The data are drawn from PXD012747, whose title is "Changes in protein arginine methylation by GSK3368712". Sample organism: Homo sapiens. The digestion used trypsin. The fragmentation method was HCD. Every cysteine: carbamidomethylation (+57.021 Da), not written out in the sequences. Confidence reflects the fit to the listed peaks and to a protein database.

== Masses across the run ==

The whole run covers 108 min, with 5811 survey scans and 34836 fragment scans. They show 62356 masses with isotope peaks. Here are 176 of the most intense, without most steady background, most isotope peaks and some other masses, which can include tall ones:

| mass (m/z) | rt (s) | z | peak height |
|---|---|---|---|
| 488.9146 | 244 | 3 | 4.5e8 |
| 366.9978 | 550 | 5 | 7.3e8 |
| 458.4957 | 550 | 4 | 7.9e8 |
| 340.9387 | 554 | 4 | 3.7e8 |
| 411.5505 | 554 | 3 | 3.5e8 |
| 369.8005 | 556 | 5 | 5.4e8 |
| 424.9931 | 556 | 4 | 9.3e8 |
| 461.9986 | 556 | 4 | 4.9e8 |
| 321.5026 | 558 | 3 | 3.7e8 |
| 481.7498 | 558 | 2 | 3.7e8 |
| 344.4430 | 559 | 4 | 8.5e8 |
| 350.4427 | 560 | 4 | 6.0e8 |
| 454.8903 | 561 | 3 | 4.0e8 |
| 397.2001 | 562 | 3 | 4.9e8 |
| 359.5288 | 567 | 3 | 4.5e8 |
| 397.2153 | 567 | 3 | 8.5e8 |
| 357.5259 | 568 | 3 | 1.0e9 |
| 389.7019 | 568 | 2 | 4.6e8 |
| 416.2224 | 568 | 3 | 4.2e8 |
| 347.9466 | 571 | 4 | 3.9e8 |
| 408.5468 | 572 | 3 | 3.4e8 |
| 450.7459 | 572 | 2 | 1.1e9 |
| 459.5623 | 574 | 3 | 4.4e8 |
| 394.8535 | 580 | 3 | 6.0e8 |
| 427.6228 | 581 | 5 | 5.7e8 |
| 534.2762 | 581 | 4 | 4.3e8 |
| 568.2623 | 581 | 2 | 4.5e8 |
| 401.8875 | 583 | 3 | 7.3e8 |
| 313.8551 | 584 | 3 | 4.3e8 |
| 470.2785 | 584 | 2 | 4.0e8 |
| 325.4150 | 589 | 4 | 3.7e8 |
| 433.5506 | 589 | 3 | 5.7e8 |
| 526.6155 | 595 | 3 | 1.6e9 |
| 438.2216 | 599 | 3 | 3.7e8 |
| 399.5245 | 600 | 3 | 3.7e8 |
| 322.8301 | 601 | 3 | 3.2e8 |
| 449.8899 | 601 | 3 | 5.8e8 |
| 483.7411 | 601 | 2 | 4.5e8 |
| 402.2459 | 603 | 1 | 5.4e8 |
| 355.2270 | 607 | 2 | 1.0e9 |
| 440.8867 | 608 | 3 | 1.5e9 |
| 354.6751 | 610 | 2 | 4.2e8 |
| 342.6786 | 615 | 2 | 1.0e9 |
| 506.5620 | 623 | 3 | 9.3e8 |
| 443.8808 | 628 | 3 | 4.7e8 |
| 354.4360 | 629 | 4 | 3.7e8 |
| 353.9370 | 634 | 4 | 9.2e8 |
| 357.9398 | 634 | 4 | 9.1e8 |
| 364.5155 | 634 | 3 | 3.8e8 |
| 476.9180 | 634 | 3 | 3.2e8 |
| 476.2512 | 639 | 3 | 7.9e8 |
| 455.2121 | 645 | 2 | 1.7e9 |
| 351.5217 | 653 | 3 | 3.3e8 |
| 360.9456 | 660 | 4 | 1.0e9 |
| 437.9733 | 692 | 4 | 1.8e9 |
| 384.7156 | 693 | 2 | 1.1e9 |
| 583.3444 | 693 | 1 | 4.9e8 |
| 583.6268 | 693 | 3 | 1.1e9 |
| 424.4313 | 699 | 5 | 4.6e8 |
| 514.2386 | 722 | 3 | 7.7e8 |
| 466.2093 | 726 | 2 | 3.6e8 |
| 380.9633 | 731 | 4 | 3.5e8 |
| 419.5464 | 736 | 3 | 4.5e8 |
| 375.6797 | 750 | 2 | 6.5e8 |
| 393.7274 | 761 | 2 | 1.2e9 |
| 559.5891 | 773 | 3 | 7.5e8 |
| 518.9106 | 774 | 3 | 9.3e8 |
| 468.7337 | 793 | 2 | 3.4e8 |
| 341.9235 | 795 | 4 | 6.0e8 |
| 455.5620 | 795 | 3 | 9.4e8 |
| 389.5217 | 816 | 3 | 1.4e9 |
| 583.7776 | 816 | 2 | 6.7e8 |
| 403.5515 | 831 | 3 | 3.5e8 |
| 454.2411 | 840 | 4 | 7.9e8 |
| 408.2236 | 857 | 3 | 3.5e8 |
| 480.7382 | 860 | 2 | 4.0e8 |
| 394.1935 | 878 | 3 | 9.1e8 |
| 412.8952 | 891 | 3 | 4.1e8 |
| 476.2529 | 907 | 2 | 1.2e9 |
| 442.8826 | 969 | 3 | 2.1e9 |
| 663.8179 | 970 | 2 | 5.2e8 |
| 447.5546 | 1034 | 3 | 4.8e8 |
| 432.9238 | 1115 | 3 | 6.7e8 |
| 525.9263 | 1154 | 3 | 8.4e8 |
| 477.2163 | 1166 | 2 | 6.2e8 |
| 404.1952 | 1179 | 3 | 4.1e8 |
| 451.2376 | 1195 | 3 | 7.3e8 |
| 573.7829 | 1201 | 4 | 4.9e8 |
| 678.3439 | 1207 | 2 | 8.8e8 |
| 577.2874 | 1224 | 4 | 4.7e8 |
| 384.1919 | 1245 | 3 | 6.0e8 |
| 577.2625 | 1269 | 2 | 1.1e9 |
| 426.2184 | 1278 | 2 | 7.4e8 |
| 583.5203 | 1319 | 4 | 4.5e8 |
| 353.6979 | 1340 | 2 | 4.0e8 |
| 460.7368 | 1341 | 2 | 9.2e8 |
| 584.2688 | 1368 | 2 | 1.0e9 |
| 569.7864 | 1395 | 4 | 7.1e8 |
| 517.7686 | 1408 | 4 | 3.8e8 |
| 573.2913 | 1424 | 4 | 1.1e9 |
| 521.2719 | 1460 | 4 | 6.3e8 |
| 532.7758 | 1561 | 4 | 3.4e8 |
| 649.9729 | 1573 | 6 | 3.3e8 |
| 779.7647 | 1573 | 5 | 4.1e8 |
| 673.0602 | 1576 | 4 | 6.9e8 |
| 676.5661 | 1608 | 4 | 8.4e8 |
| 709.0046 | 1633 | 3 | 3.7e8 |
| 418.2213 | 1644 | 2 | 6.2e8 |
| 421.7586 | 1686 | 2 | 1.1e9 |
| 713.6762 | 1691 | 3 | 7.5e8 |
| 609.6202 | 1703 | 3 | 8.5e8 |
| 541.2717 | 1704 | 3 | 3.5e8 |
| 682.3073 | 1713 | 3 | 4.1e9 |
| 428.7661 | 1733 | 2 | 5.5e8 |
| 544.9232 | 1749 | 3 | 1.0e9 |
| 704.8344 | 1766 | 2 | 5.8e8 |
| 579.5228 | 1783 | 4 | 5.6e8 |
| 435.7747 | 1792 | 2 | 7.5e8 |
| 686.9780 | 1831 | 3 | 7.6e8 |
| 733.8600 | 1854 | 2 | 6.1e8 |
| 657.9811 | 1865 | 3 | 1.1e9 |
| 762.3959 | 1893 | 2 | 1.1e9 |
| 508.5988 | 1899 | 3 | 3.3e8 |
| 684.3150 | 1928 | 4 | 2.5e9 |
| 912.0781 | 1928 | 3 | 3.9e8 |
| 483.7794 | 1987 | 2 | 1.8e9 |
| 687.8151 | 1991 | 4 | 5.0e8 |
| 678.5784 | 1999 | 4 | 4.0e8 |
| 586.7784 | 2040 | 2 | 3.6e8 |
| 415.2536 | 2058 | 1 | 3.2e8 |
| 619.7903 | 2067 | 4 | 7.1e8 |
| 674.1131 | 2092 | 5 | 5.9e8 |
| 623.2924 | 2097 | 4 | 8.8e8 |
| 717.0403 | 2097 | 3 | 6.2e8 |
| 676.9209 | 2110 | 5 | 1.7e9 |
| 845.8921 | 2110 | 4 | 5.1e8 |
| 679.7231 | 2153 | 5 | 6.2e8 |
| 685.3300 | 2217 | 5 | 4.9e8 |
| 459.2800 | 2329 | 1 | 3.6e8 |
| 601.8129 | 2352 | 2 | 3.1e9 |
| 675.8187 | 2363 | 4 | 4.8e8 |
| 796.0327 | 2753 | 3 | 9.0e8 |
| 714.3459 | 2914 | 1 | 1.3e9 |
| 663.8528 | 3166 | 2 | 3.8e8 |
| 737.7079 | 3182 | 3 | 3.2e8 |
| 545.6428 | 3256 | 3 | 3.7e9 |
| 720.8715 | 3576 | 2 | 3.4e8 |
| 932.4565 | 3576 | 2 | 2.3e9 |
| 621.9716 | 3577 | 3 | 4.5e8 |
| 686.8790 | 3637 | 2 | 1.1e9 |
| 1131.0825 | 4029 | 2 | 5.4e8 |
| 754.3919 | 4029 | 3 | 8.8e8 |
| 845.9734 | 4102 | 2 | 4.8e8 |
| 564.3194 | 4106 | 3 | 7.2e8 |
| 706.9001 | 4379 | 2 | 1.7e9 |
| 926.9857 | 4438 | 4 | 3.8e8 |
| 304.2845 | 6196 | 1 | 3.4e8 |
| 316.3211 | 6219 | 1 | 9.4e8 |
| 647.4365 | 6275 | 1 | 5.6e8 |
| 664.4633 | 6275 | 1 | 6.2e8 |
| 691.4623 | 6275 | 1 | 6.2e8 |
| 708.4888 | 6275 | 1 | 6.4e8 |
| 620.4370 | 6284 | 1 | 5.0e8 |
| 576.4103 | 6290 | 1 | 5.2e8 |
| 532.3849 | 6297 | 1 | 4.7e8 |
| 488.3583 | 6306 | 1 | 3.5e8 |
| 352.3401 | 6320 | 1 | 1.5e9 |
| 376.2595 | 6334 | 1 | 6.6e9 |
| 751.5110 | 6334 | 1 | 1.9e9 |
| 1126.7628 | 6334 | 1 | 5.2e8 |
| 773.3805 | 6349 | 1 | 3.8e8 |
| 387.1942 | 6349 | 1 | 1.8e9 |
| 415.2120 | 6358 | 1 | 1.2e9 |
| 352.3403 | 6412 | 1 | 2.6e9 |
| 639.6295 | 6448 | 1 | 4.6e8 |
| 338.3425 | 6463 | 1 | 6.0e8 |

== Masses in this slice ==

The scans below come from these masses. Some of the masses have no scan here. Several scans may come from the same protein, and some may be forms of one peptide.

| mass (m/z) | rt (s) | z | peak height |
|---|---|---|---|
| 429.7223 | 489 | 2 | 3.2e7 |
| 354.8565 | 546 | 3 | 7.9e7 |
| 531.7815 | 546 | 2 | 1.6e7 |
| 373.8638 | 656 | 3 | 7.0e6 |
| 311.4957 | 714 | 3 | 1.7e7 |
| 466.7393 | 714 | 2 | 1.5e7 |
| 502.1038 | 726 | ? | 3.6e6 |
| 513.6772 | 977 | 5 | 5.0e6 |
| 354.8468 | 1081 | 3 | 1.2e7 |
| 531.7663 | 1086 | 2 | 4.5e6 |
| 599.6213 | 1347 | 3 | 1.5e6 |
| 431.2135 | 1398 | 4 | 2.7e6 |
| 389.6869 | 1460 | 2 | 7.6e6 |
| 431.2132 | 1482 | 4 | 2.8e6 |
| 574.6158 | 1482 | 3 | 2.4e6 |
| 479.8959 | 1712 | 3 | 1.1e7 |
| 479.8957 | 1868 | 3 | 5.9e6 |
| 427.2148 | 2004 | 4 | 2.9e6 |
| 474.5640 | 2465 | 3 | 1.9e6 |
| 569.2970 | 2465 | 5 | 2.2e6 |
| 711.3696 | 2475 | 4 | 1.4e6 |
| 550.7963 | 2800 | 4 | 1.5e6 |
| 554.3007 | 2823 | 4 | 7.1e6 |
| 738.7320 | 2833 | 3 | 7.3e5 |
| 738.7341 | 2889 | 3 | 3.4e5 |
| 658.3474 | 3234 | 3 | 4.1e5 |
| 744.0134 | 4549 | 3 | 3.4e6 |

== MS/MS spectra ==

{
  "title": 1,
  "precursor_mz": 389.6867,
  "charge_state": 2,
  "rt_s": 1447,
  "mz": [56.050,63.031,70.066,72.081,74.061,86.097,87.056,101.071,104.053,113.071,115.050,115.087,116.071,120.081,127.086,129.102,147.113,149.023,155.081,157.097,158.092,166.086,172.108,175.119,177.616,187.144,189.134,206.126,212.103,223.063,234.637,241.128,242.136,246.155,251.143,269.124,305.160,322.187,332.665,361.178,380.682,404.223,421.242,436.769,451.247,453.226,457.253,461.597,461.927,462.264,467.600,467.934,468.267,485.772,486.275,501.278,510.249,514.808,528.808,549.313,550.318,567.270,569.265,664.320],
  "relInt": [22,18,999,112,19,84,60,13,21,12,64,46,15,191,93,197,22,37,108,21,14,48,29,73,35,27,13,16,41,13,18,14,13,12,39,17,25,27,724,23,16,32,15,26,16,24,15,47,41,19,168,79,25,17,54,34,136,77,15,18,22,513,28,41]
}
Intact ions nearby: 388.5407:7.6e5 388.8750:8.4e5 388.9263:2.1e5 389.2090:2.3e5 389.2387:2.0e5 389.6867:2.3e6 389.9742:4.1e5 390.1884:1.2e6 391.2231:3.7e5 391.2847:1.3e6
Peak assignments: y1 +R (175.12), y2 +F (322.19), y3 +M (453.23), y4 +G (510.25), y5 +G (567.27), y6 +P (664.32), y6 2+ (332.67), y7 2+ +G (361.18), b2 +GG (115.05), b3 +P (212.10), b4 +G (269.12), y1-NH3 (158.09), y2-NH3 (305.16), a2 (87.06), a4 (241.13), precursor-H2O 2+ (380.68), GP-CO internal (127.09), GP internal (155.08), imm. P (70.07), imm. M (104.05), imm. F (120.08)
ID: GGPGGMFR
Assignment confidence: 99%
Protein: RNA-binding protein EWS (EWSR1, Q01844)

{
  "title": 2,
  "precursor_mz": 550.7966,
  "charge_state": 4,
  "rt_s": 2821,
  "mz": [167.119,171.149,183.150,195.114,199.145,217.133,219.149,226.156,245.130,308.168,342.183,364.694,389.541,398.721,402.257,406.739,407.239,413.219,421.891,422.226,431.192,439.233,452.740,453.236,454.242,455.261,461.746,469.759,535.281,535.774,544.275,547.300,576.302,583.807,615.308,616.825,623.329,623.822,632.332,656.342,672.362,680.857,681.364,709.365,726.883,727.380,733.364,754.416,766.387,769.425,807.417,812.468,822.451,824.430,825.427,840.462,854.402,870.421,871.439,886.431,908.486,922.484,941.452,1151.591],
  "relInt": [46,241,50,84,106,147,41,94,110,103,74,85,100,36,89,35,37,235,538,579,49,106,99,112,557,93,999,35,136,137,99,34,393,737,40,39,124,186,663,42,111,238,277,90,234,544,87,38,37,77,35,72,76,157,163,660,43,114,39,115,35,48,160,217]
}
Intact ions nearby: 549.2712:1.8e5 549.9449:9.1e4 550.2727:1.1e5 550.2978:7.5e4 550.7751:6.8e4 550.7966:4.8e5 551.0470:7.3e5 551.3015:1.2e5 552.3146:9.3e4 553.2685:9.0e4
Peak assignments: y3 +R(me)GR (402.26), y7 2+ (364.69), y8 +P (825.43), y8 2+ (413.22), y9 +P (922.48), y9 2+ (461.75), y9 3+ (308.17), y10 2+ +F (535.28), y11 2+ +P (583.81), y11 3+ (389.54), y12 2+ +P (632.33), y12 3+ (421.89), y13 2+ +P (680.86), y13 3+ (454.24), b7 (727.38), b8 +L (840.46), y8-H2O (807.42), y9-H2O 2+ (452.74), y9-NH3 2+ (453.24), y12-H2O 2+ (623.33), y12-NH3 2+ (623.82), b7-H2O (709.37), b8-H2O (822.45), a8 (812.47), PP-CO internal (167.12), PP internal (195.11), PF-CO internal (217.13), PK internal (226.16), PF internal (245.13), PPF internal (342.18), PEGF internal (431.19), PPPF internal (439.23), PEGFL internal (544.28), PKPEGF internal (656.34), y12 3+ isotope (422.23), y13 2+ isotope (681.36)
ID: APKPEGFLPPPFPPPGGDR(me)GR
Assignment confidence: 80%
Alternatives: APKPEGFLPPPFPPPGGDRGR(me) (10%)
Protein: RNA-binding protein EWS (EWSR1, Q01844)

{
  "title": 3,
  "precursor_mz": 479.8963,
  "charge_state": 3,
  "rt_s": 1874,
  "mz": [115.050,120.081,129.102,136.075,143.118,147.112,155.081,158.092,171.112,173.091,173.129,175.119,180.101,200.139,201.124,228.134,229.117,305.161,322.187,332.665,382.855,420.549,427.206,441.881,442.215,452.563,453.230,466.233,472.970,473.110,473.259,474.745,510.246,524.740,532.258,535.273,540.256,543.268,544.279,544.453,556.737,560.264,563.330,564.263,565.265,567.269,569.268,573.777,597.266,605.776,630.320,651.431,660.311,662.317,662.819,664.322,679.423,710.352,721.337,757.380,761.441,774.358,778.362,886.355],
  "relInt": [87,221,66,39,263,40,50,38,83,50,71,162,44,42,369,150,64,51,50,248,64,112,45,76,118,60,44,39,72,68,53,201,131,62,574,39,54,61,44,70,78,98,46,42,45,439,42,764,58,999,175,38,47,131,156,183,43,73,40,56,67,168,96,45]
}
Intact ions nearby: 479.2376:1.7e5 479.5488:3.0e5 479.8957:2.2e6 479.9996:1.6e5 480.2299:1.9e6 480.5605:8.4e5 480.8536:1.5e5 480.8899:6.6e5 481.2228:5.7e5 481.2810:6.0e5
Relative to scan 1, this peptide measures about 659.31 Da heavier. The peaks in common include that scan's b2, y1, y2, y3, y4, y5, y6 and y6 2+.
Peak assignments: y1 +R (175.12), y2 +F (322.19), y3 +M (453.23), y4 +G (510.25), y5 +G (567.27), y6 +P (664.32), y6 2+ (332.67), y7 +G (721.34), y8 +G (778.36), y9 2+ +R(me) (474.75), y10 2+ +D (532.26), y11 2+ +M(ox) (605.78), y12 2+ +L (662.32), y12 3+ (441.88), b2 +GG (115.05), b3 +L (228.13), b6 +M(ox)DR(me) (660.31), b8 +GG (774.36), y1-NH3 (158.09), y2-NH3 (305.16), y9-NH3 2+ (466.23), y11-CH4SO 2+ (573.78), y11-NH3 2+ (597.27), y12-CH4SO 2+ (630.32), b8-CH4SO (710.35), b9-H2O 2+ (427.21), a3 (200.14), GL-CO internal (143.12), GP internal (155.08), GL internal (171.11), imm. F (120.08), y12 3+ isotope (442.22), y12 2+ isotope (662.82)
ID: GGLM(ox)DR(me)GGPGGMFR
Assignment confidence: 99%
Protein: RNA-binding protein EWS (EWSR1, Q01844)

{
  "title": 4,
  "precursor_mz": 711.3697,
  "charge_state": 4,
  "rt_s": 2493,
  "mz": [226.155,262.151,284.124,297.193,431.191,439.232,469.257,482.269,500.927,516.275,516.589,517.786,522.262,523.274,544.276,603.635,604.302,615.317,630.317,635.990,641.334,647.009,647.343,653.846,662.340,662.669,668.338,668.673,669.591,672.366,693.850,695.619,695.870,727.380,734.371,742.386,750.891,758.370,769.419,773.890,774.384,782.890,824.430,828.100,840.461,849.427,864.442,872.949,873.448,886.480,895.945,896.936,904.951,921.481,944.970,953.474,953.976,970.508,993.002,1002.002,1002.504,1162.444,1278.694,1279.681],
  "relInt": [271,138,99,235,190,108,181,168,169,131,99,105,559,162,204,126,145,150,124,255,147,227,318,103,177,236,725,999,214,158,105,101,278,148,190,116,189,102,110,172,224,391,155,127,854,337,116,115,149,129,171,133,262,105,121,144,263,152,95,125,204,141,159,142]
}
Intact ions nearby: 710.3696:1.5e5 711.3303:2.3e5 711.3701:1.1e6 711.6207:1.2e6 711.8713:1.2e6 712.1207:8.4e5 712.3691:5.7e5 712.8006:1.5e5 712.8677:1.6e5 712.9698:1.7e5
Peak assignments: y15 2+ (734.37), y16 2+ +P (782.89), y16 3+ (522.26), y18 2+ +PF (904.95), y18 3+ (603.64), y19 2+ +P (953.47), y19 3+ (635.99), y20 2+ +P (1002.00), y20 3+ (668.34), y25 3+ (849.43), b3 +APK (297.19), b5 2+ +PE (262.15), b7 +GF (727.38), b8 +L (840.46), b9 2+ +P (469.26), b10 2+ +P (517.79), b12 +PF (1278.69), y16-CH4SO 2+ (750.89), y16-H2O 2+ (773.89), y16-NH3 2+ (774.38), y18-CH4SO 2+ (872.95), y18-H2O 2+ (895.95), y19-CH4SO 2+ (921.48), y19-NH3 2+ (944.97), y20-H2O 2+ (993.00), PK internal (226.16), PEG internal (284.12), PEGF internal (431.19), PPPF internal (439.23), PEGFL internal (544.28), y20 3+ isotope (668.67), y18-CH4SO 2+ isotope (873.45), y19 2+ isotope (953.98), y20 2+ isotope (1002.50)
ID: APKPEGFLPPPFPPPGGDR(me2)GRGGPGGM(ox)R
Assignment confidence: 15%
Alternatives: APKPEGFLPPPFPPPGGDRGR(me2)GGPGGM(ox)R (15%); none of these (70%)
Protein: RNA-binding protein EWS (EWSR1, Q01844), if the peptide is right

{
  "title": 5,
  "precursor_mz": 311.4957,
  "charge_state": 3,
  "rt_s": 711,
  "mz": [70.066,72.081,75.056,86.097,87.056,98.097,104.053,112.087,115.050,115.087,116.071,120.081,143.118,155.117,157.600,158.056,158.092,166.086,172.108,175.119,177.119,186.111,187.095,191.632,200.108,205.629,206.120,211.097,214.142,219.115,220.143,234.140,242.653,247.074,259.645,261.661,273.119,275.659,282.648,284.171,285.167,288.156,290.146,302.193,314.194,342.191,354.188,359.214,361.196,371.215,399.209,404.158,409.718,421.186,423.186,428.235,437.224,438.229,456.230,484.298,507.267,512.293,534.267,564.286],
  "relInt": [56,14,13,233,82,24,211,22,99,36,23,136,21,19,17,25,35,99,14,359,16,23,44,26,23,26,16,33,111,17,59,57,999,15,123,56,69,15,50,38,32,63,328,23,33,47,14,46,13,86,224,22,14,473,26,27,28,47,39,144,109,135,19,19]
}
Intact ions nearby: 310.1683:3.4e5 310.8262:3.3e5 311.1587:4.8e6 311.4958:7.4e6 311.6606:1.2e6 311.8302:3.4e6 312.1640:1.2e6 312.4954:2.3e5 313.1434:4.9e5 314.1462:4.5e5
Peak assignments: y1 +R (175.12), y2 +D (290.15), y3 +M (421.19), y3 2+ (211.10), y4 +L (534.27), y7 2+ +R(me)GG (409.72), y8 2+ +G (438.23), b2 +GG (115.05), b3 +R(me) (285.17), b4 +G (342.19), b5 +G (399.21), b5 2+ (200.11), b6 +L (512.29), y1-NH3 (158.09), y2-NH3 (273.12), y3-NH3 (404.16), a2 (87.06), a4 (314.19), a5 (371.22), a6 (484.30), MD internal (247.07), imm. L/I (86.10), imm. M (104.05), imm. R-NH3 (112.09)
ID: GGR(me)GGLMDR
Assignment confidence: 99%
Protein: RNA-binding protein EWS (EWSR1, Q01844)

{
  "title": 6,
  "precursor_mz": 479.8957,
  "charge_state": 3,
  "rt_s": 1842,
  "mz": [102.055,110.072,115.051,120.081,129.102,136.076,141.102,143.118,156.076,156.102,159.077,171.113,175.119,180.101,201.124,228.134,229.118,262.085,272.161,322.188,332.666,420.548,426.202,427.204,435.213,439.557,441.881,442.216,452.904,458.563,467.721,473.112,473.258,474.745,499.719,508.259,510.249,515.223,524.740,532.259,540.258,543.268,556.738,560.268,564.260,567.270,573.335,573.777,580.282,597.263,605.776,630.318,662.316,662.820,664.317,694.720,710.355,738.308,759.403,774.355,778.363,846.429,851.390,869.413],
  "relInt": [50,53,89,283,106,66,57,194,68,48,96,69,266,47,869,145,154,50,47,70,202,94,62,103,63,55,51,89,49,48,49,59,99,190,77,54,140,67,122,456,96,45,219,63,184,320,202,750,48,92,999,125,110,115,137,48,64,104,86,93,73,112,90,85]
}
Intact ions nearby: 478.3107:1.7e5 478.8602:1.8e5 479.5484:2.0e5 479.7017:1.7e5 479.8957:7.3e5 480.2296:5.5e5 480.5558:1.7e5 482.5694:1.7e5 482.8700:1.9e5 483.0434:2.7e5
The same precursor as scan 3. Shared peaks include that scan's y6, y6 2+, y8, y9 2+, y10 2+, y11 2+, y12 2+ and y12 3+.
Peak assignments: y1 +R (175.12), y2 +F (322.19), y4 +GM (510.25), y5 +G (567.27), y6 +P (664.32), y6 2+ (332.67), y8 +GG (778.36), y9 2+ +R(me) (474.75), y10 2+ +D (532.26), y11 2+ +M(ox) (605.78), y12 2+ +L (662.32), y12 3+ (441.88), b2 +GG (115.05), b3 +L (228.13), b8 (774.36), y11-CH4SO 2+ (573.78), y11-NH3 2+ (597.26), y12-CH4SO 2+ (630.32), b5-CH4SO (426.20), b8-CH4SO (710.36), b9-H2O 2+ (427.20), precursor-CH4SO 3+ (458.56), GL-CO internal (143.12), GL internal (171.11), imm. F (120.08), y12 2+ isotope (662.82)
ID: GGLM(ox)DR(me)GGPGGMFR
Assignment confidence: 99%
Protein: RNA-binding protein EWS (EWSR1, Q01844)

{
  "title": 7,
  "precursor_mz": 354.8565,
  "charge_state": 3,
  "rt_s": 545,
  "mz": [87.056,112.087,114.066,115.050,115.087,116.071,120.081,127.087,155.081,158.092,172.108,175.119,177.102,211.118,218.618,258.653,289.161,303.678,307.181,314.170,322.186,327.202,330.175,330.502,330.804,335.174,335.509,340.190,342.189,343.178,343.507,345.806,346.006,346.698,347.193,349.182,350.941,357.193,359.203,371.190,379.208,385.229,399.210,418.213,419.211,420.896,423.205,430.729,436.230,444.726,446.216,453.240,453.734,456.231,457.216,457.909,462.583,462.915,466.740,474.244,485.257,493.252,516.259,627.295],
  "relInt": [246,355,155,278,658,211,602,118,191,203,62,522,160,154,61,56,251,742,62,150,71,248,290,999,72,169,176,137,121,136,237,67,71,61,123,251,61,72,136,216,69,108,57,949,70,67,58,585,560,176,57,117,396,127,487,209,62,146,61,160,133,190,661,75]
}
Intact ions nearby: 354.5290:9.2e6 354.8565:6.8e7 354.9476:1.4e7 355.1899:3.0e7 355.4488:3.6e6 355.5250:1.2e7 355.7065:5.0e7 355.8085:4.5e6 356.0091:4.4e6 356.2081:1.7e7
Peak assignments: y1 +R (175.12), y2 +F (322.19), y3 +G (379.21), y4 +G (436.23), y4 2+ (218.62), y5 2+ +R(me) (303.68), y8 2+ +GGD (418.21), b4 (342.19), b5 +D (457.22), b6 2+ +R(me) (314.17), b8 2+ +GG (371.19), b9 2+ +F (444.73), y1-NH3 (158.09), b2-NH3 (211.12), precursor-NH3 3+ (349.18), imm. R-NH3 (112.09), imm. F (120.08)
ID: GR(me)GGDR(me)GGFR
Assignment confidence: 90%
Protein: RNA-binding protein EWS (EWSR1, Q01844) (or a close relative)

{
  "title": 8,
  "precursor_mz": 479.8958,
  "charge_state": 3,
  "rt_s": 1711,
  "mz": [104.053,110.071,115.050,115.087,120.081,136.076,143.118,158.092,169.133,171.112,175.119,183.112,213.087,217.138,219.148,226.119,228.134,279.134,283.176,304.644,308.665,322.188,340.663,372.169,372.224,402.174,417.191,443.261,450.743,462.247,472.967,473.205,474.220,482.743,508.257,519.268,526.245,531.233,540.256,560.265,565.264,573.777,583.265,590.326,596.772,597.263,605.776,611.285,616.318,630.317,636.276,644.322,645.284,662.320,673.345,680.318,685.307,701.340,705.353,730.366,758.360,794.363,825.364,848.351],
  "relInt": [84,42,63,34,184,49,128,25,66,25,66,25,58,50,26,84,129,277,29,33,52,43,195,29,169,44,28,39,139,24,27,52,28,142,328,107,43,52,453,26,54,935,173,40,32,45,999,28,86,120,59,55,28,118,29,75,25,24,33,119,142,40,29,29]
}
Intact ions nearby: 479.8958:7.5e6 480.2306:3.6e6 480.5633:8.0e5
Same precursor as scan 6, but 2 min earlier. A modification may sit on another residue here, which would move the fragments between the two sites. Recurring here: that scan's b2, b3, y1, y2, y11 2+ and y12 2+.
Peak assignments: y1 +R (175.12), y2 +F (322.19), y4 +GM(ox) (526.25), y5 +G (583.27), y6 +P (680.32), y6 2+ (340.66), y8 +GG (794.36), y9 2+ +R(me) (482.74), y10 2+ +D (540.26), y11 2+ +M (605.78), y12 2+ +L (662.32), b2 +GG (115.05), b3 +L (228.13), b6 +MDR(me) (644.32), b7 +G (701.34), b8 +G (758.36), y1-NH3 (158.09), y4-CH4SO (462.25), y5-CH4SO (519.27), y6-CH4SO (616.32), y6-CH4SO 2+ (308.67), y9-CH4SO 2+ (450.74), y10-CH4SO 2+ (508.26), y11-CH4SO 2+ (573.78), y11-H2O 2+ (596.77), y11-NH3 2+ (597.26), y12-CH4SO 2+ (630.32), a7 (673.35), a8 (730.37), precursor-NH3 3+ (474.22), GL-CO internal (143.12), GL internal (171.11), MDR(me) internal (417.19), imm. M (104.05), imm. F (120.08)
ID: GGLMDR(me)GGPGGM(ox)FR
Assignment confidence: 99%
Protein: RNA-binding protein EWS (EWSR1, Q01844)

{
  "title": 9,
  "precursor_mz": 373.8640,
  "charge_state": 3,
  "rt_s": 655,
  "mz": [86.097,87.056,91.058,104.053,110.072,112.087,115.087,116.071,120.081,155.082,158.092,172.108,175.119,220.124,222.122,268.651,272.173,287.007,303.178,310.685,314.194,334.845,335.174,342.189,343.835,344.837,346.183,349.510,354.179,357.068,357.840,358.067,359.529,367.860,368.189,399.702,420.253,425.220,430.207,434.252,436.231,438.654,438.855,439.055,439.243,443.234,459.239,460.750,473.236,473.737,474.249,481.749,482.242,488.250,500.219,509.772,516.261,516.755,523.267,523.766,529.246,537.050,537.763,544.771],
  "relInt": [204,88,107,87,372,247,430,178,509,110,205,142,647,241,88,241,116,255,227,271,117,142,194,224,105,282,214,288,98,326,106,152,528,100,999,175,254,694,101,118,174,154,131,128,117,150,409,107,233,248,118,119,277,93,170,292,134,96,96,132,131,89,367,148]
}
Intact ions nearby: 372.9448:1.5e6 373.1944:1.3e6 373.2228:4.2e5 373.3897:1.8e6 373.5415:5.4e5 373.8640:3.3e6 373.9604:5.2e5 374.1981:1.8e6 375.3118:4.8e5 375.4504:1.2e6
Relative to scan 7, this peptide measures about 57.02 Da heavier. Shared peaks include that scan's y1 and y4. Moved by the same mass, divided by the ion's charge: scan 7's b8 2+ to 399.70 (b9 2+ here), b9 2+ to 473.24 (b10 2+ here).
Peak assignments: y1 +R (175.12), y4 +GGF (436.23), y5 2+ +R(me2) (310.69), y8 2+ +GGD (425.22), b6 (500.22), b9 2+ +R(me2)GG (399.70), b10 2+ +F (473.24), y1-NH3 (158.09), y10-NH3 2+ (523.27), a2 (87.06), precursor-H2O 3+ (367.86), precursor-NH3 3+ (368.19), imm. R-NH3 (112.09), imm. F (120.08), b10 2+ isotope (473.74)
ID: GGRGGDR(me2)GGFR
Assignment confidence: 90%
Protein: RNA-binding protein EWS (EWSR1, Q01844)

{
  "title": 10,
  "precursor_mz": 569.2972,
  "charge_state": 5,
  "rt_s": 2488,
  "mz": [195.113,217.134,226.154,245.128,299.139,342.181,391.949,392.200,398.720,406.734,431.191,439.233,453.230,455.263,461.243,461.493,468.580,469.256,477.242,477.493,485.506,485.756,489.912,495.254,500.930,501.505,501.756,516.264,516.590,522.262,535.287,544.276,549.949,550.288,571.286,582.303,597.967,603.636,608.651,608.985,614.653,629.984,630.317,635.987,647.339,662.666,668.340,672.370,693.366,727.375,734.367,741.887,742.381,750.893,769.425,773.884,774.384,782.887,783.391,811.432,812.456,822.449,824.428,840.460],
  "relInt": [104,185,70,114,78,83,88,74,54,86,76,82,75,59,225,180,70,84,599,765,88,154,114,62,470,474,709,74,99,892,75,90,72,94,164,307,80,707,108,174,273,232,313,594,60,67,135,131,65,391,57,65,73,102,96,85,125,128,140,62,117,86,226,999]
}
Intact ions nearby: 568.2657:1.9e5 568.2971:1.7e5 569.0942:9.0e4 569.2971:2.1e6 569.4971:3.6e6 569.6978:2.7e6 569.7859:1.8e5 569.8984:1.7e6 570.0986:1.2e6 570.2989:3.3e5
Peak assignments: y15 2+ (734.37), y15 3+ (489.91), y16 2+ +P (782.89), y16 3+ (522.26), y17 3+ +F (571.29), y18 3+ +P (603.64), y19 3+ +P (635.99), y20 3+ +P (668.34), b7 (727.38), b8 +L (840.46), b9 2+ +P (469.26), y16-CH4SO 2+ (750.89), y16-H2O 2+ (773.88), y16-NH3 2+ (774.38), b8-H2O (822.45), PPF internal (342.18), PEGF internal (431.19), PPPF internal (439.23), FLPP internal (455.26), PEGFL internal (544.28), y16 2+ isotope (783.39)
ID: APKPEGFLPPPFPPPGGDR(me2)GRGGPGGM(ox)R
Assignment confidence: 15%
Alternatives: APKPEGFLPPPFPPPGGDRGR(me2)GGPGGM(ox)R (15%); none of these (70%)
Protein: RNA-binding protein EWS (EWSR1, Q01844), if the peptide is right

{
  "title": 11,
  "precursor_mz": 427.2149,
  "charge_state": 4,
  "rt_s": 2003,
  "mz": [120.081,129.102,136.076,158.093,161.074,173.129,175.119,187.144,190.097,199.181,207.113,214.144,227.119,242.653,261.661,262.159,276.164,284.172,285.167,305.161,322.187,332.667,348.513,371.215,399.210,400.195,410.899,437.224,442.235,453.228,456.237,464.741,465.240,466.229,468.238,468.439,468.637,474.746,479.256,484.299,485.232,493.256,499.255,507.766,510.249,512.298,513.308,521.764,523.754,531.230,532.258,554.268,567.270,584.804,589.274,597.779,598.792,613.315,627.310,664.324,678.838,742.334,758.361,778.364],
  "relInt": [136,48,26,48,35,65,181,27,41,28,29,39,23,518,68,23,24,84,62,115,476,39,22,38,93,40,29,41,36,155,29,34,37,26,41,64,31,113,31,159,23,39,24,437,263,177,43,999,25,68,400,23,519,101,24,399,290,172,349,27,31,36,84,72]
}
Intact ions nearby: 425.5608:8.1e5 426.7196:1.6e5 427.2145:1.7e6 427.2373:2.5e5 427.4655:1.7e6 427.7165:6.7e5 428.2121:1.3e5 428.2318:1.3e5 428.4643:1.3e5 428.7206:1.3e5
Against scan 5, this peptide measures about 773.37 Da heavier. The peaks in common include that scan's b3, b5, b6 and y1. Shifted by that mass, divided by the ion's charge: that scan's y3 2+ to 597.78 (y11 2+ here).
Peak assignments: y1 +R (175.12), y2 +F (322.19), y3 +M (453.23), y3 2+ (227.12), y4 +G (510.25), y5 +G (567.27), y6 +P (664.32), y6 2+ (332.67), y8 +GG (778.36), y9 2+ +R(me) (474.75), y10 2+ +D (532.26), y11 2+ +M (597.78), b3 +GGR(me) (285.17), b5 +GG (399.21), b6 +L (512.30), b8 +MD (758.36), b9 2+ +R(me) (464.74), b10 2+ +G (493.26), b11 2+ +G (521.76), b14 2+ +PGG (627.31), y1-NH3 (158.09), y2-NH3 (305.16), y9-NH3 2+ (466.23), a5 (371.22), a6 (484.30), DR(me)GG internal (400.20), imm. F (120.08), b9 2+ isotope (465.24)
ID: GGR(me)GGLMDR(me)GGPGGMFR
Assignment confidence: 85%
Alternatives: none of these (15%)
Protein: RNA-binding protein EWS (EWSR1, Q01844)

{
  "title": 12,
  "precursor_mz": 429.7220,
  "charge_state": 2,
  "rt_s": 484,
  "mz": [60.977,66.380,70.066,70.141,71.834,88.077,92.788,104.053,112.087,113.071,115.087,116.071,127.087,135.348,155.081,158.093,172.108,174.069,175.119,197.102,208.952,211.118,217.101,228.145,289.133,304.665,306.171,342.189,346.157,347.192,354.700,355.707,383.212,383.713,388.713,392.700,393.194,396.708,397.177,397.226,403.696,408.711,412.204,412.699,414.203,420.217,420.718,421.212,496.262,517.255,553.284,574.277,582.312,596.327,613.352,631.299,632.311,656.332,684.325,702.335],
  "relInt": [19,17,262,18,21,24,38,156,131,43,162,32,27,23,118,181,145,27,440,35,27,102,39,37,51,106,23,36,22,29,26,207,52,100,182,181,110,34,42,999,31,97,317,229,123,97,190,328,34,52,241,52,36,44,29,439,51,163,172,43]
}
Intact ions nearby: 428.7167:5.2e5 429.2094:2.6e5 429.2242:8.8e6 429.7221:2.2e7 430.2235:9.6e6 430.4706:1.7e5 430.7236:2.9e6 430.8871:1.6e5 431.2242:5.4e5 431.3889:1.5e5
Peak assignments: y1 +R (175.12), y5 (517.26), y6 +G (574.28), y7 +G (631.30), b2 +GR(me) (228.15), b4 +GG (342.19), b6 +PG (496.26), b7 +G (553.28), b8 +M (684.33), y1-NH3 (158.09), y2-NH3 (289.13), y3-NH3 (346.16), y8-NH3 2+ (392.70), b2-NH3 (211.12), a8 (656.33), precursor-H2O 2+ (420.72), precursor-NH3 2+ (421.21), GP-CO internal (127.09), GP internal (155.08), imm. P (70.07), imm. M (104.05), imm. R-NH3 (112.09)
ID: GR(me)GGPGGMR
Assignment confidence: 99%
Protein: RNA-binding protein EWS (EWSR1, Q01844)

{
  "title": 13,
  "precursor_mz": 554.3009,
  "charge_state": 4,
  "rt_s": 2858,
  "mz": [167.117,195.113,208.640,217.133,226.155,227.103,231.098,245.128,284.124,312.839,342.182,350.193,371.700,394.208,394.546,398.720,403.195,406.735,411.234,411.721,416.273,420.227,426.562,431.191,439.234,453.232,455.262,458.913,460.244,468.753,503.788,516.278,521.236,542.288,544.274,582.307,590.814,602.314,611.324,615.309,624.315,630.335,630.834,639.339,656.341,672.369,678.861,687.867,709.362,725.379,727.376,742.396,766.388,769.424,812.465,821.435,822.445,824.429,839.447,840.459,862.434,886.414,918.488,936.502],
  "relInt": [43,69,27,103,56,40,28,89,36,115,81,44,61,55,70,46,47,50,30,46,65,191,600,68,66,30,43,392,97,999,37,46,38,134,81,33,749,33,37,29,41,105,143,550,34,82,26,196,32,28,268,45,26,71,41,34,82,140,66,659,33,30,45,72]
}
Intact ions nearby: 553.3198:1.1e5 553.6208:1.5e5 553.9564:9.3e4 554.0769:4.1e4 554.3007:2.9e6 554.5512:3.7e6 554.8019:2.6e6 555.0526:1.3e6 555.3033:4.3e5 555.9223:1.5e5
Peak assignments: y3 +R(me)GR(me) (416.27), y3 2+ (208.64), y7 (742.40), y7 2+ (371.70), y8 +P (839.45), y8 2+ (420.23), y9 +P (936.50), y9 2+ (468.75), y9 3+ (312.84), y10 2+ +F (542.29), y11 2+ +P (590.81), y11 3+ (394.21), y12 2+ +P (639.34), y12 3+ (426.56), y13 2+ +P (687.87), y13 3+ (458.91), b7 (727.38), b8 +L (840.46), y8-H2O (821.44), y9-H2O (918.49), y9-NH3 2+ (460.24), y12-H2O 2+ (630.34), y13-H2O 2+ (678.86), b7-H2O (709.36), b8-H2O (822.45), a8 (812.47), PP-CO internal (167.12), PP internal (195.11), PF-CO internal (217.13), PK internal (226.16), PE internal (227.10), PF internal (245.13), PEG internal (284.12), PPF internal (342.18), PEGF internal (431.19), PPPF internal (439.23), FLPP internal (455.26), PPPGGD internal (521.24), PEGFL internal (544.27), PKPEGF internal (656.34), y11 3+ isotope (394.55), y12-H2O 2+ isotope (630.83)
ID: APKPEGFLPPPFPPPGGDR(me)GR(me)
Assignment confidence: 40%
Alternatives: none of these (60%)
Protein: RNA-binding protein EWS (EWSR1, Q01844), if the peptide is right

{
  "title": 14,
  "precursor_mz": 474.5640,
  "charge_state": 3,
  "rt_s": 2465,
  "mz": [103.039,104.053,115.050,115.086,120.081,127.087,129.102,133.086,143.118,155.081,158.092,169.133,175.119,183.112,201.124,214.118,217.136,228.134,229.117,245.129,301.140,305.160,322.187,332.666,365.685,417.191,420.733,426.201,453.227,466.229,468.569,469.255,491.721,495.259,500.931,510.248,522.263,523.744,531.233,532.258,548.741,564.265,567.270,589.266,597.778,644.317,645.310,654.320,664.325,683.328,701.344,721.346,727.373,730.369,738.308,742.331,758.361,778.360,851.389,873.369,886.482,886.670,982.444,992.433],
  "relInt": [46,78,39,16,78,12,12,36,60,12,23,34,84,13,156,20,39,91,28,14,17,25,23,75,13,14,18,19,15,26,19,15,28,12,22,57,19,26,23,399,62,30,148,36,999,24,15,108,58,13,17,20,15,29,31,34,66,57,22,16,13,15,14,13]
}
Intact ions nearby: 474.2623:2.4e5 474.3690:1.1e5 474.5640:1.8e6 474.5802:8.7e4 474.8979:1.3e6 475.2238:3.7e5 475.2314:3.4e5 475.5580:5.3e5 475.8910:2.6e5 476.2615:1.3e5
Relative to scan 6, this peptide measures about 16.00 Da lighter. Recurring here: that scan's y1, y2, y4, y5, y6, y6 2+, y8 and y10 2+. Shifted by that mass, divided by the ion's charge: scan 6's b8 to 758.36, y11 2+ to 597.78, y12 2+ to 654.32.
Peak assignments: y1 +R (175.12), y2 +F (322.19), y3 +M (453.23), y4 +G (510.25), y5 +G (567.27), y6 +P (664.33), y6 2+ (332.67), y7 +G (721.35), y8 +G (778.36), y10 2+ +DR(me) (532.26), y11 2+ +M (597.78), y12 2+ +L (654.32), b2 +GG (115.05), b3 +L (228.13), b6 +MDR(me) (644.32), b7 +G (701.34), b8 +G (758.36), y1-NH3 (158.09), y2-NH3 (305.16), y9-NH3 2+ (466.23), y10-NH3 2+ (523.74), y11-NH3 2+ (589.27), y12-H2O 2+ (645.31), b7-H2O (683.33), a8 (730.37), GP-CO internal (127.09), GP internal (155.08), MDR(me) internal (417.19), imm. M (104.05), imm. F (120.08)
ID: GGLMDR(me)GGPGGMFR
Assignment confidence: 99%
Protein: RNA-binding protein EWS (EWSR1, Q01844)

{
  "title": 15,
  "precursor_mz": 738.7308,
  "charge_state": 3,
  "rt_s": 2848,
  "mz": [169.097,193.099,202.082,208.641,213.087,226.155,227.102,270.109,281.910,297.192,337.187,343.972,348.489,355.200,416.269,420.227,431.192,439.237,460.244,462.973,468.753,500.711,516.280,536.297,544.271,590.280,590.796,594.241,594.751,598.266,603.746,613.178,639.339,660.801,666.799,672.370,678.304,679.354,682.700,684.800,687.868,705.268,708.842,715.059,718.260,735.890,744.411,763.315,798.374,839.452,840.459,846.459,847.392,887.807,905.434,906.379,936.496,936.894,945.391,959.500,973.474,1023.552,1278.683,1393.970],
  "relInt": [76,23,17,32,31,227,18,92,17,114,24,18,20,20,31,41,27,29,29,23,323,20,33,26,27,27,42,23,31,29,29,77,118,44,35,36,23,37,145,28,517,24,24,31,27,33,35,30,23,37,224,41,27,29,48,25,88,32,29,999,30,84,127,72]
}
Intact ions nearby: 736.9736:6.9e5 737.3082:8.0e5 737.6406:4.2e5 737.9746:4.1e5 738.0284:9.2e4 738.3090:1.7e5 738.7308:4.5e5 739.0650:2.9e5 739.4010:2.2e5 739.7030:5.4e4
Peak assignments: y3 +R(me2)GR (416.27), y3 2+ (208.64), y8 (839.45), y8 2+ (420.23), y9 +P (936.50), y9 2+ (468.75), y12 2+ +PPF (639.34), y13 2+ +P (687.87), y14 2+ +L (744.41), y16 2+ +GF (846.46), y18 2+ +PE (959.50), y19 2+ +K (1023.55), y19 3+ (682.70), b2 +AP (169.10), b3 +K (297.19), b8 (840.46), b12 (1278.68), y9-NH3 2+ (460.24), y13-NH3 2+ (679.35), y14-NH3 2+ (735.89), PK internal (226.16), PE internal (227.10), KPE-H2O internal (337.19), KPE internal (355.20), PEGF internal (431.19), PPPF internal (439.24)
ID: APKPEGFLPPPFPPPGGDR(me2)GR
Assignment confidence: 35%
Alternatives: none of these (65%)
Protein: RNA-binding protein EWS (EWSR1, Q01844), if the peptide is right

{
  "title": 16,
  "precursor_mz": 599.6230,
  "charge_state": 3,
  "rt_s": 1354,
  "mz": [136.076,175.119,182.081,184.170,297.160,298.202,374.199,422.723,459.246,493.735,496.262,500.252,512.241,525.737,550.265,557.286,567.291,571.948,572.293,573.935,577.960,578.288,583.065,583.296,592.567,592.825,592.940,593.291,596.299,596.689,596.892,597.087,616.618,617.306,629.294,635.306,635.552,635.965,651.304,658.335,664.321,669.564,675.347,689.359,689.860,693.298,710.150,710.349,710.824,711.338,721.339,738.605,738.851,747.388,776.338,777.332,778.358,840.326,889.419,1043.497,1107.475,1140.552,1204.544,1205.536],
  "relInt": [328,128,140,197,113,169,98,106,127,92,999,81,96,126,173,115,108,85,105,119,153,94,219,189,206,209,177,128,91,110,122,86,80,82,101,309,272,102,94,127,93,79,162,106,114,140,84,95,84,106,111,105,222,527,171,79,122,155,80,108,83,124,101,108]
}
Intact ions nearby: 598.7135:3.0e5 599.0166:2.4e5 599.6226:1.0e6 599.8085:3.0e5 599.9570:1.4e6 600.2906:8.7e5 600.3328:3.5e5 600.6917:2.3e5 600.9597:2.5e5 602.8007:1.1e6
Peak assignments: y1 +R (175.12), y6 (693.30), y7 +M(ox) (840.33), y9 2+ +PL (525.74), y11 +PG (1204.54), y12 2+ +P (651.30), b6 (496.26), b7 2+ +P (297.16), b9 +PG (747.39), b9 2+ (374.20), b10 2+ +P (422.72), b13 2+ +LM(ox)E (617.31), y7-CH4SO (776.34), y8-CH4SO (889.42), y10-CH4SO (1043.50), y11-CH4SO (1140.55), precursor-CH4SO 3+ (578.29)
ID: R(me)GGPGGPPGPLM(ox)EQM(ox)GGR
Assignment confidence: 99%
Protein: RNA-binding protein EWS (EWSR1, Q01844)

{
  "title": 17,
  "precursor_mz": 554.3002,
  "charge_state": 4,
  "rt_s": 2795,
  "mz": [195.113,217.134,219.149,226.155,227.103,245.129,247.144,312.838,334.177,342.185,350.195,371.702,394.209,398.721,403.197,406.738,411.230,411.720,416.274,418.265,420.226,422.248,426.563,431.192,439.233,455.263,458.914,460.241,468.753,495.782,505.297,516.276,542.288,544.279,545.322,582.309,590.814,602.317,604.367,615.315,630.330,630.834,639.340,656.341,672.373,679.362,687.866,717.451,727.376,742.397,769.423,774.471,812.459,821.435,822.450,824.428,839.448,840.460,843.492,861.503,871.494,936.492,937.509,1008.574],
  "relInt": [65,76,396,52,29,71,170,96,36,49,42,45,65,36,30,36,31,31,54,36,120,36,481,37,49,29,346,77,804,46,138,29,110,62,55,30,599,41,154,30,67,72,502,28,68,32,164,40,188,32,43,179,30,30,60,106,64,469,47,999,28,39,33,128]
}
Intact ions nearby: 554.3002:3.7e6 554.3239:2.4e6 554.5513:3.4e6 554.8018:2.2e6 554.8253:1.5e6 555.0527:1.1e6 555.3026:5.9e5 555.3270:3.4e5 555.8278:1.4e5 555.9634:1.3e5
Peak assignments: y3 +R(me2)GR (416.27), y7 (742.40), y7 2+ (371.70), y8 +P (839.45), y8 2+ (420.23), y9 +P (936.49), y9 2+ (468.75), y9 3+ (312.84), y10 2+ +F (542.29), y11 2+ +P (590.81), y11 3+ (394.21), y12 2+ +P (639.34), y12 3+ (426.56), y13 2+ +P (687.87), y13 3+ (458.91), b7 (727.38), b8 +L (840.46), b9 +P (937.51), y8-H2O (821.44), y9-NH3 2+ (460.24), y12-H2O 2+ (630.33), b8-H2O (822.45), b13-H2O 2+ (679.36), PP internal (195.11), PF-CO internal (217.13), PK internal (226.16), PE internal (227.10), PF internal (245.13), PEGF internal (431.19), PPPF internal (439.23), FLPP internal (455.26), PEGFL internal (544.28), PKPEGF internal (656.34), y12-H2O 2+ isotope (630.83)
ID: APKPEGFLPPPFPPPGGDR(me2)GR
Assignment confidence: 35%
Alternatives: none of these (65%)
Protein: RNA-binding protein EWS (EWSR1, Q01844), if the peptide is right

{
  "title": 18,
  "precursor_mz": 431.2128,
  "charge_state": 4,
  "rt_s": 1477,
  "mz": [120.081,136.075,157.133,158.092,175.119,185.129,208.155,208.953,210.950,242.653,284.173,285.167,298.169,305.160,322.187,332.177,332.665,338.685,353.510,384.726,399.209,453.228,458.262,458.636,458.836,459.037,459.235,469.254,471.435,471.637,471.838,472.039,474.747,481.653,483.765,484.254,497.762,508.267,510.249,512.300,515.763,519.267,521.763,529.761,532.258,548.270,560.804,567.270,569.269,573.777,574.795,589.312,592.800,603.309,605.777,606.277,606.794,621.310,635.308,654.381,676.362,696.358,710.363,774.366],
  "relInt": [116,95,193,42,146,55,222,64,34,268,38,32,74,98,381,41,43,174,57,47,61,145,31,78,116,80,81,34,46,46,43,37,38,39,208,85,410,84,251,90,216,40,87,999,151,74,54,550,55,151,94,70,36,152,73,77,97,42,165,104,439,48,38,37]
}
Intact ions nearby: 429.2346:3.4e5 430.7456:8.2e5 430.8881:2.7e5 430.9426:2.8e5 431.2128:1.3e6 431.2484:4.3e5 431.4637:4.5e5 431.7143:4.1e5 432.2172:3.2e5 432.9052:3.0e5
Relative to scan 11, this peptide measures about 15.99 Da heavier. The peaks in common include that scan's y1, y2, y3, y4, y5, y6 2+, y9 2+ and y10 2+. Moved by the same mass, divided by the ion's charge: scan 11's b11 2+ to 529.76, b14 2+ to 635.31, y11 2+ to 605.78.
Peak assignments: y1 +R (175.12), y2 +F (322.19), y3 +M (453.23), y4 +G (510.25), y5 +G (567.27), y6 2+ +P (332.67), y9 2+ +R(me)GG (474.75), y10 2+ +D (532.26), y11 2+ +M(ox) (605.78), b3 +GGR(me) (285.17), b5 +GG (399.21), b11 2+ (529.76), b11 3+ (353.51), b13 2+ +PG (606.79), b14 2+ +G (635.31), y1-NH3 (158.09), y2-NH3 (305.16), y11-CH4SO 2+ (573.78), imm. F (120.08), y11 2+ isotope (606.28)
ID: GGR(me)GGLM(ox)DR(me)GGPGGMFR
Assignment confidence: 85%
Alternatives: none of these (15%)
Protein: RNA-binding protein EWS (EWSR1, Q01844)

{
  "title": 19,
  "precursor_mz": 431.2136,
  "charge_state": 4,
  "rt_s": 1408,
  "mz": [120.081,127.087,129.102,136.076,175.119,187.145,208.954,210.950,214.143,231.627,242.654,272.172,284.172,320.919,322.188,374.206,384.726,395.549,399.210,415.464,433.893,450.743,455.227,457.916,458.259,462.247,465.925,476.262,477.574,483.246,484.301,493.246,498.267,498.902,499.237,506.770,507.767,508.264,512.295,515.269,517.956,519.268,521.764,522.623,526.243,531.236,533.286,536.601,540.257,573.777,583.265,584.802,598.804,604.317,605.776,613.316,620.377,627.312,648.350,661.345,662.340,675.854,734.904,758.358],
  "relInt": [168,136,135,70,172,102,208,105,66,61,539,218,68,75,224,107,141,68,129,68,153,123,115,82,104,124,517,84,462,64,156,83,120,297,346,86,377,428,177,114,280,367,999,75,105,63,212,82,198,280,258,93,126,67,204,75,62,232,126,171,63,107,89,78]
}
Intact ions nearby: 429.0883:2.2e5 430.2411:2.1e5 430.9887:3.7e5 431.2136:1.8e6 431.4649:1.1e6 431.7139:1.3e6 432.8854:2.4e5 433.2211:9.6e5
The same precursor as scan 18. A modification may sit on another residue here, which would move the fragments between the two sites. The peaks in common include that scan's b5, y1, y2 and y11 2+.
Peak assignments: y1 +R (175.12), y2 +F (322.19), y4 +GM(ox) (526.24), y5 +G (583.27), y10 2+ (540.26), y11 2+ +M (605.78), y15 3+ (536.60), b5 (399.21), b6 +L (512.30), b8 +MD (758.36), b11 2+ +R(me)GG (521.76), b13 2+ +PG (598.80), b14 2+ +G (627.31), y4-CH4SO (462.25), y5-CH4SO (519.27), y11-CH4SO 2+ (573.78), a6 (484.30), imm. F (120.08)
ID: GGR(me)GGLMDR(me)GGPGGM(ox)FR
Assignment confidence: 80%
Alternatives: none of these (20%)
Protein: RNA-binding protein EWS (EWSR1, Q01844), if the peptide is right

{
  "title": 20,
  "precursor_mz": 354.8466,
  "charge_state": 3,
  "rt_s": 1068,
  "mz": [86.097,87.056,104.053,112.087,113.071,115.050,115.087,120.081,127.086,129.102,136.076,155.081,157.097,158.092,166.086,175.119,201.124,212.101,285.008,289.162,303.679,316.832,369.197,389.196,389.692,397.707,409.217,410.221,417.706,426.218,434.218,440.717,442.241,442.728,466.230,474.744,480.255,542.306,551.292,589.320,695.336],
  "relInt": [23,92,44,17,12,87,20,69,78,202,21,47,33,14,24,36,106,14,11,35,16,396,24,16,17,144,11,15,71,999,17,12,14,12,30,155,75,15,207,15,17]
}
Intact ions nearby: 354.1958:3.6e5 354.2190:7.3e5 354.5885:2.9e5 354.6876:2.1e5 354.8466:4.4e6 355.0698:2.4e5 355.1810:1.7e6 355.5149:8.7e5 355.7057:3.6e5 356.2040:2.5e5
Relative to scan 1, the neutral mass is about 284.16 Da heavier. The peaks in common include scan 1's b2, b3 and y1. Shifted by that mass, divided by the ion's charge: scan 1's y6 2+ to 474.74 (y9 2+ here).
Peak assignments: y1 +R (175.12), y3 +GG (289.16), y5 2+ +FR(me) (303.68), y6 2+ +M (369.20), y7 2+ +G (397.71), y8 2+ +G (426.22), y9 2+ +P (474.74), y9 3+ (316.83), b2 +GG (115.05), b3 +P (212.10), y1-NH3 (158.09), y5-NH3 (589.32), y7-NH3 2+ (389.20), y8-NH3 2+ (417.71), y9-NH3 2+ (466.23), a2 (87.06), GP-CO internal (127.09), GP internal (155.08), imm. M (104.05), imm. R-NH3 (112.09), imm. F (120.08)
ID: GGPGGMFR(me)GGR
Assignment confidence: 99%
Protein: RNA-binding protein EWS (EWSR1, Q01844)

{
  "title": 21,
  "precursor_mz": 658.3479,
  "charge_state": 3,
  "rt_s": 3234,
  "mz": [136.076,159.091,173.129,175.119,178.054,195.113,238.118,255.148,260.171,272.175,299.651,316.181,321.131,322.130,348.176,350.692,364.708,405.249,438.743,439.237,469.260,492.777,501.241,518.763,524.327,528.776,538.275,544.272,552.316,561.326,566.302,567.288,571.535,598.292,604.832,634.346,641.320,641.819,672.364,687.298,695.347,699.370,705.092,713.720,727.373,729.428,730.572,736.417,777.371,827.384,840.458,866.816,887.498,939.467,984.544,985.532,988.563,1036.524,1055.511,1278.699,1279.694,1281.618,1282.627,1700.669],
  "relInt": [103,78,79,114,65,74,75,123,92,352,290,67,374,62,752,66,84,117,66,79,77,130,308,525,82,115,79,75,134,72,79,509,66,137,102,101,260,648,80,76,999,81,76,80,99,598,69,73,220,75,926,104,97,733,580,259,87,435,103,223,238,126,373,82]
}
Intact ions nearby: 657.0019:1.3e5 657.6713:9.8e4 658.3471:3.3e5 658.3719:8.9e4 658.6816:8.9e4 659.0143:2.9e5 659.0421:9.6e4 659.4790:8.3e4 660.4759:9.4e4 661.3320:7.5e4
Peak assignments: y1 +R (175.12), y5 (501.24), y6 +P (598.29), y6 2+ (299.65), y7 +P (695.35), y7 2+ (348.18), y9 +PF (939.47), y10 +P (1036.52), y10 2+ (518.76), y11 2+ +P (567.29), b7 (727.37), b8 +L (840.46), b9 2+ +P (469.26), b12 +PPF (1278.70), PP internal (195.11), LPPP internal (405.25), PPPF internal (439.24), PEGFL internal (544.27), b12 isotope (1279.69)
ID: APKPEGFLPPPFPPPGGDR
Assignment confidence: 90%
Protein: RNA-binding protein EWS (EWSR1, Q01844)

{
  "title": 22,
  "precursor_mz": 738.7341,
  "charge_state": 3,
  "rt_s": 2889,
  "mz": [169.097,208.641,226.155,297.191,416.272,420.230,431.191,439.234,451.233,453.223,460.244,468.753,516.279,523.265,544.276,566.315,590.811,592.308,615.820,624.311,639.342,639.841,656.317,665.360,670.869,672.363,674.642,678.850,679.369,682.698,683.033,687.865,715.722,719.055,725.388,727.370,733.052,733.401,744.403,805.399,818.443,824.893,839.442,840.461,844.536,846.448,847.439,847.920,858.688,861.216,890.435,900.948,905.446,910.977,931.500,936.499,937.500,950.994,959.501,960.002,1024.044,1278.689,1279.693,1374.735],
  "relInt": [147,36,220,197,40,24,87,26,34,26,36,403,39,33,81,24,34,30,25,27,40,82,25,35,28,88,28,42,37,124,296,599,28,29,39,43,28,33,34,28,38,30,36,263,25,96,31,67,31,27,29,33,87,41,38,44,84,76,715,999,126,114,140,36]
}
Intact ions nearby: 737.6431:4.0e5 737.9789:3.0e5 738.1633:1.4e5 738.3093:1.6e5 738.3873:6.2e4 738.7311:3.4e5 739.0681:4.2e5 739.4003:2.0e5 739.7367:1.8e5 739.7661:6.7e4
Compared with scan 21, the neutral mass is about 241.16 Da heavier. Recurring here: scan 21's b7, b8 and b12. Shifted by that mass, divided by the ion's charge: that scan's y1 to 416.27 (y3 here), y6 to 839.44 (y8 here), y6 2+ to 420.23 (y8 2+ here), y7 to 936.50 (y9 here), y7 2+ to 468.75 (y9 2+ here).
Peak assignments: y3 +R(me)GR(me) (416.27), y3 2+ (208.64), y8 (839.44), y8 2+ (420.23), y9 +P (936.50), y9 2+ (468.75), y11 2+ +PF (590.81), y12 2+ +P (639.34), y13 +P (1374.74), y13 2+ (687.87), y14 2+ +L (744.40), y16 2+ +GF (846.45), y17 2+ +E (910.98), y18 2+ +P (959.50), y19 3+ +K (682.70), b2 +AP (169.10), b3 +K (297.19), b7 (727.37), b8 +L (840.46), b9 +P (937.50), b11 2+ +PP (566.32), b12 +F (1278.69), b12 2+ (639.84), y9-NH3 2+ (460.24), y13-H2O 2+ (678.85), y18-NH3 2+ (950.99), b13-H2O 2+ (679.37), precursor-NH3 3+ (733.05), PK internal (226.16), PEGF internal (431.19), PPPF internal (439.23), PEGFL internal (544.28), y19 3+ isotope (683.03), y18 2+ isotope (960.00), b12 isotope (1279.69)
ID: APKPEGFLPPPFPPPGGDR(me)GR(me)
Assignment confidence: 85%
Alternatives: none of these (15%)
Protein: RNA-binding protein EWS (EWSR1, Q01844)

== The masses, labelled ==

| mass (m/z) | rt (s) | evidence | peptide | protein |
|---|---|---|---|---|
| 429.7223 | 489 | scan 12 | GR(me)GGPGGMR | EWSR1 |
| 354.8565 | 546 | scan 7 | GR(me)GGDR(me)GGFR | EWSR1 (or a close relative) |
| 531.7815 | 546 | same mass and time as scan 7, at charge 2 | GR(me)GGDR(me)GGFR | EWSR1 (or a close relative) |
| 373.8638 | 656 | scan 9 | GGRGGDR(me2)GGFR | EWSR1 |
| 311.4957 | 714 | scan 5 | GGR(me)GGLMDR | EWSR1 |
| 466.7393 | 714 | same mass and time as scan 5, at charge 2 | GGR(me)GGLMDR | EWSR1 |
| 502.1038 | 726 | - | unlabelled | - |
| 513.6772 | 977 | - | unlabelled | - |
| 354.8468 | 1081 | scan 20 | GGPGGMFR(me)GGR | EWSR1 |
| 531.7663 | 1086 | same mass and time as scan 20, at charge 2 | GGPGGMFR(me)GGR | EWSR1 |
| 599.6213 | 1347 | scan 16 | R(me)GGPGGPPGPLM(ox)EQM(ox)GGR | EWSR1 |
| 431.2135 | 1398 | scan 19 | GGR(me)GGLMDR(me)GGPGGM(ox)FR (uncertain) | EWSR1, if the peptide is right |
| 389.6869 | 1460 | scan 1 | GGPGGMFR | EWSR1 |
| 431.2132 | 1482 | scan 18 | GGR(me)GGLM(ox)DR(me)GGPGGMFR | EWSR1 |
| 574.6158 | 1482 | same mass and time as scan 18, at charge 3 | GGR(me)GGLM(ox)DR(me)GGPGGMFR | EWSR1 |
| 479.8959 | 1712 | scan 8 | GGLMDR(me)GGPGGM(ox)FR | EWSR1 |
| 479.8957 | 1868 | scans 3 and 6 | GGLM(ox)DR(me)GGPGGMFR | EWSR1 |
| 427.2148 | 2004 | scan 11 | GGR(me)GGLMDR(me)GGPGGMFR | EWSR1 |
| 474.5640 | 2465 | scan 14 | GGLMDR(me)GGPGGMFR | EWSR1 |
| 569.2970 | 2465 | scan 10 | APKPEGFLPPPFPPPGGDR(me2)GRGGPGGM(ox)R (only a guess) | EWSR1, if the peptide is right |
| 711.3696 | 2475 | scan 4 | APKPEGFLPPPFPPPGGDR(me2)GRGGPGGM(ox)R (only a guess) | EWSR1, if the peptide is right |
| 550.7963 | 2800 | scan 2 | APKPEGFLPPPFPPPGGDR(me)GR (site uncertain) | EWSR1 |
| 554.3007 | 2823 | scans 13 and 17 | APKPEGFLPPPFPPPGGDR(me)GR(me) (only a guess) | EWSR1, if the peptide is right |
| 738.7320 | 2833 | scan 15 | APKPEGFLPPPFPPPGGDR(me2)GR (only a guess) | EWSR1, if the peptide is right |
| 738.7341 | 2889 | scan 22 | APKPEGFLPPPFPPPGGDR(me)GR(me) | EWSR1 |
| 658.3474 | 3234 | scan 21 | APKPEGFLPPPFPPPGGDR | EWSR1 |
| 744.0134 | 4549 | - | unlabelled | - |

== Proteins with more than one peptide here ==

- Scans 1, 2, 3, 5, 6, 7, 8, 9, 11, 12, 14, 16, 18, 20, 21 and 22: 11 peptides of RNA-binding protein EWS (EWSR1, Q01844). These scans cover residues 545-600 and 615-632 of its 656 residues. 1 of the peptides could also come from a close relative. Scans 4, 10, 13, 15, 17 and 19 may belong here too.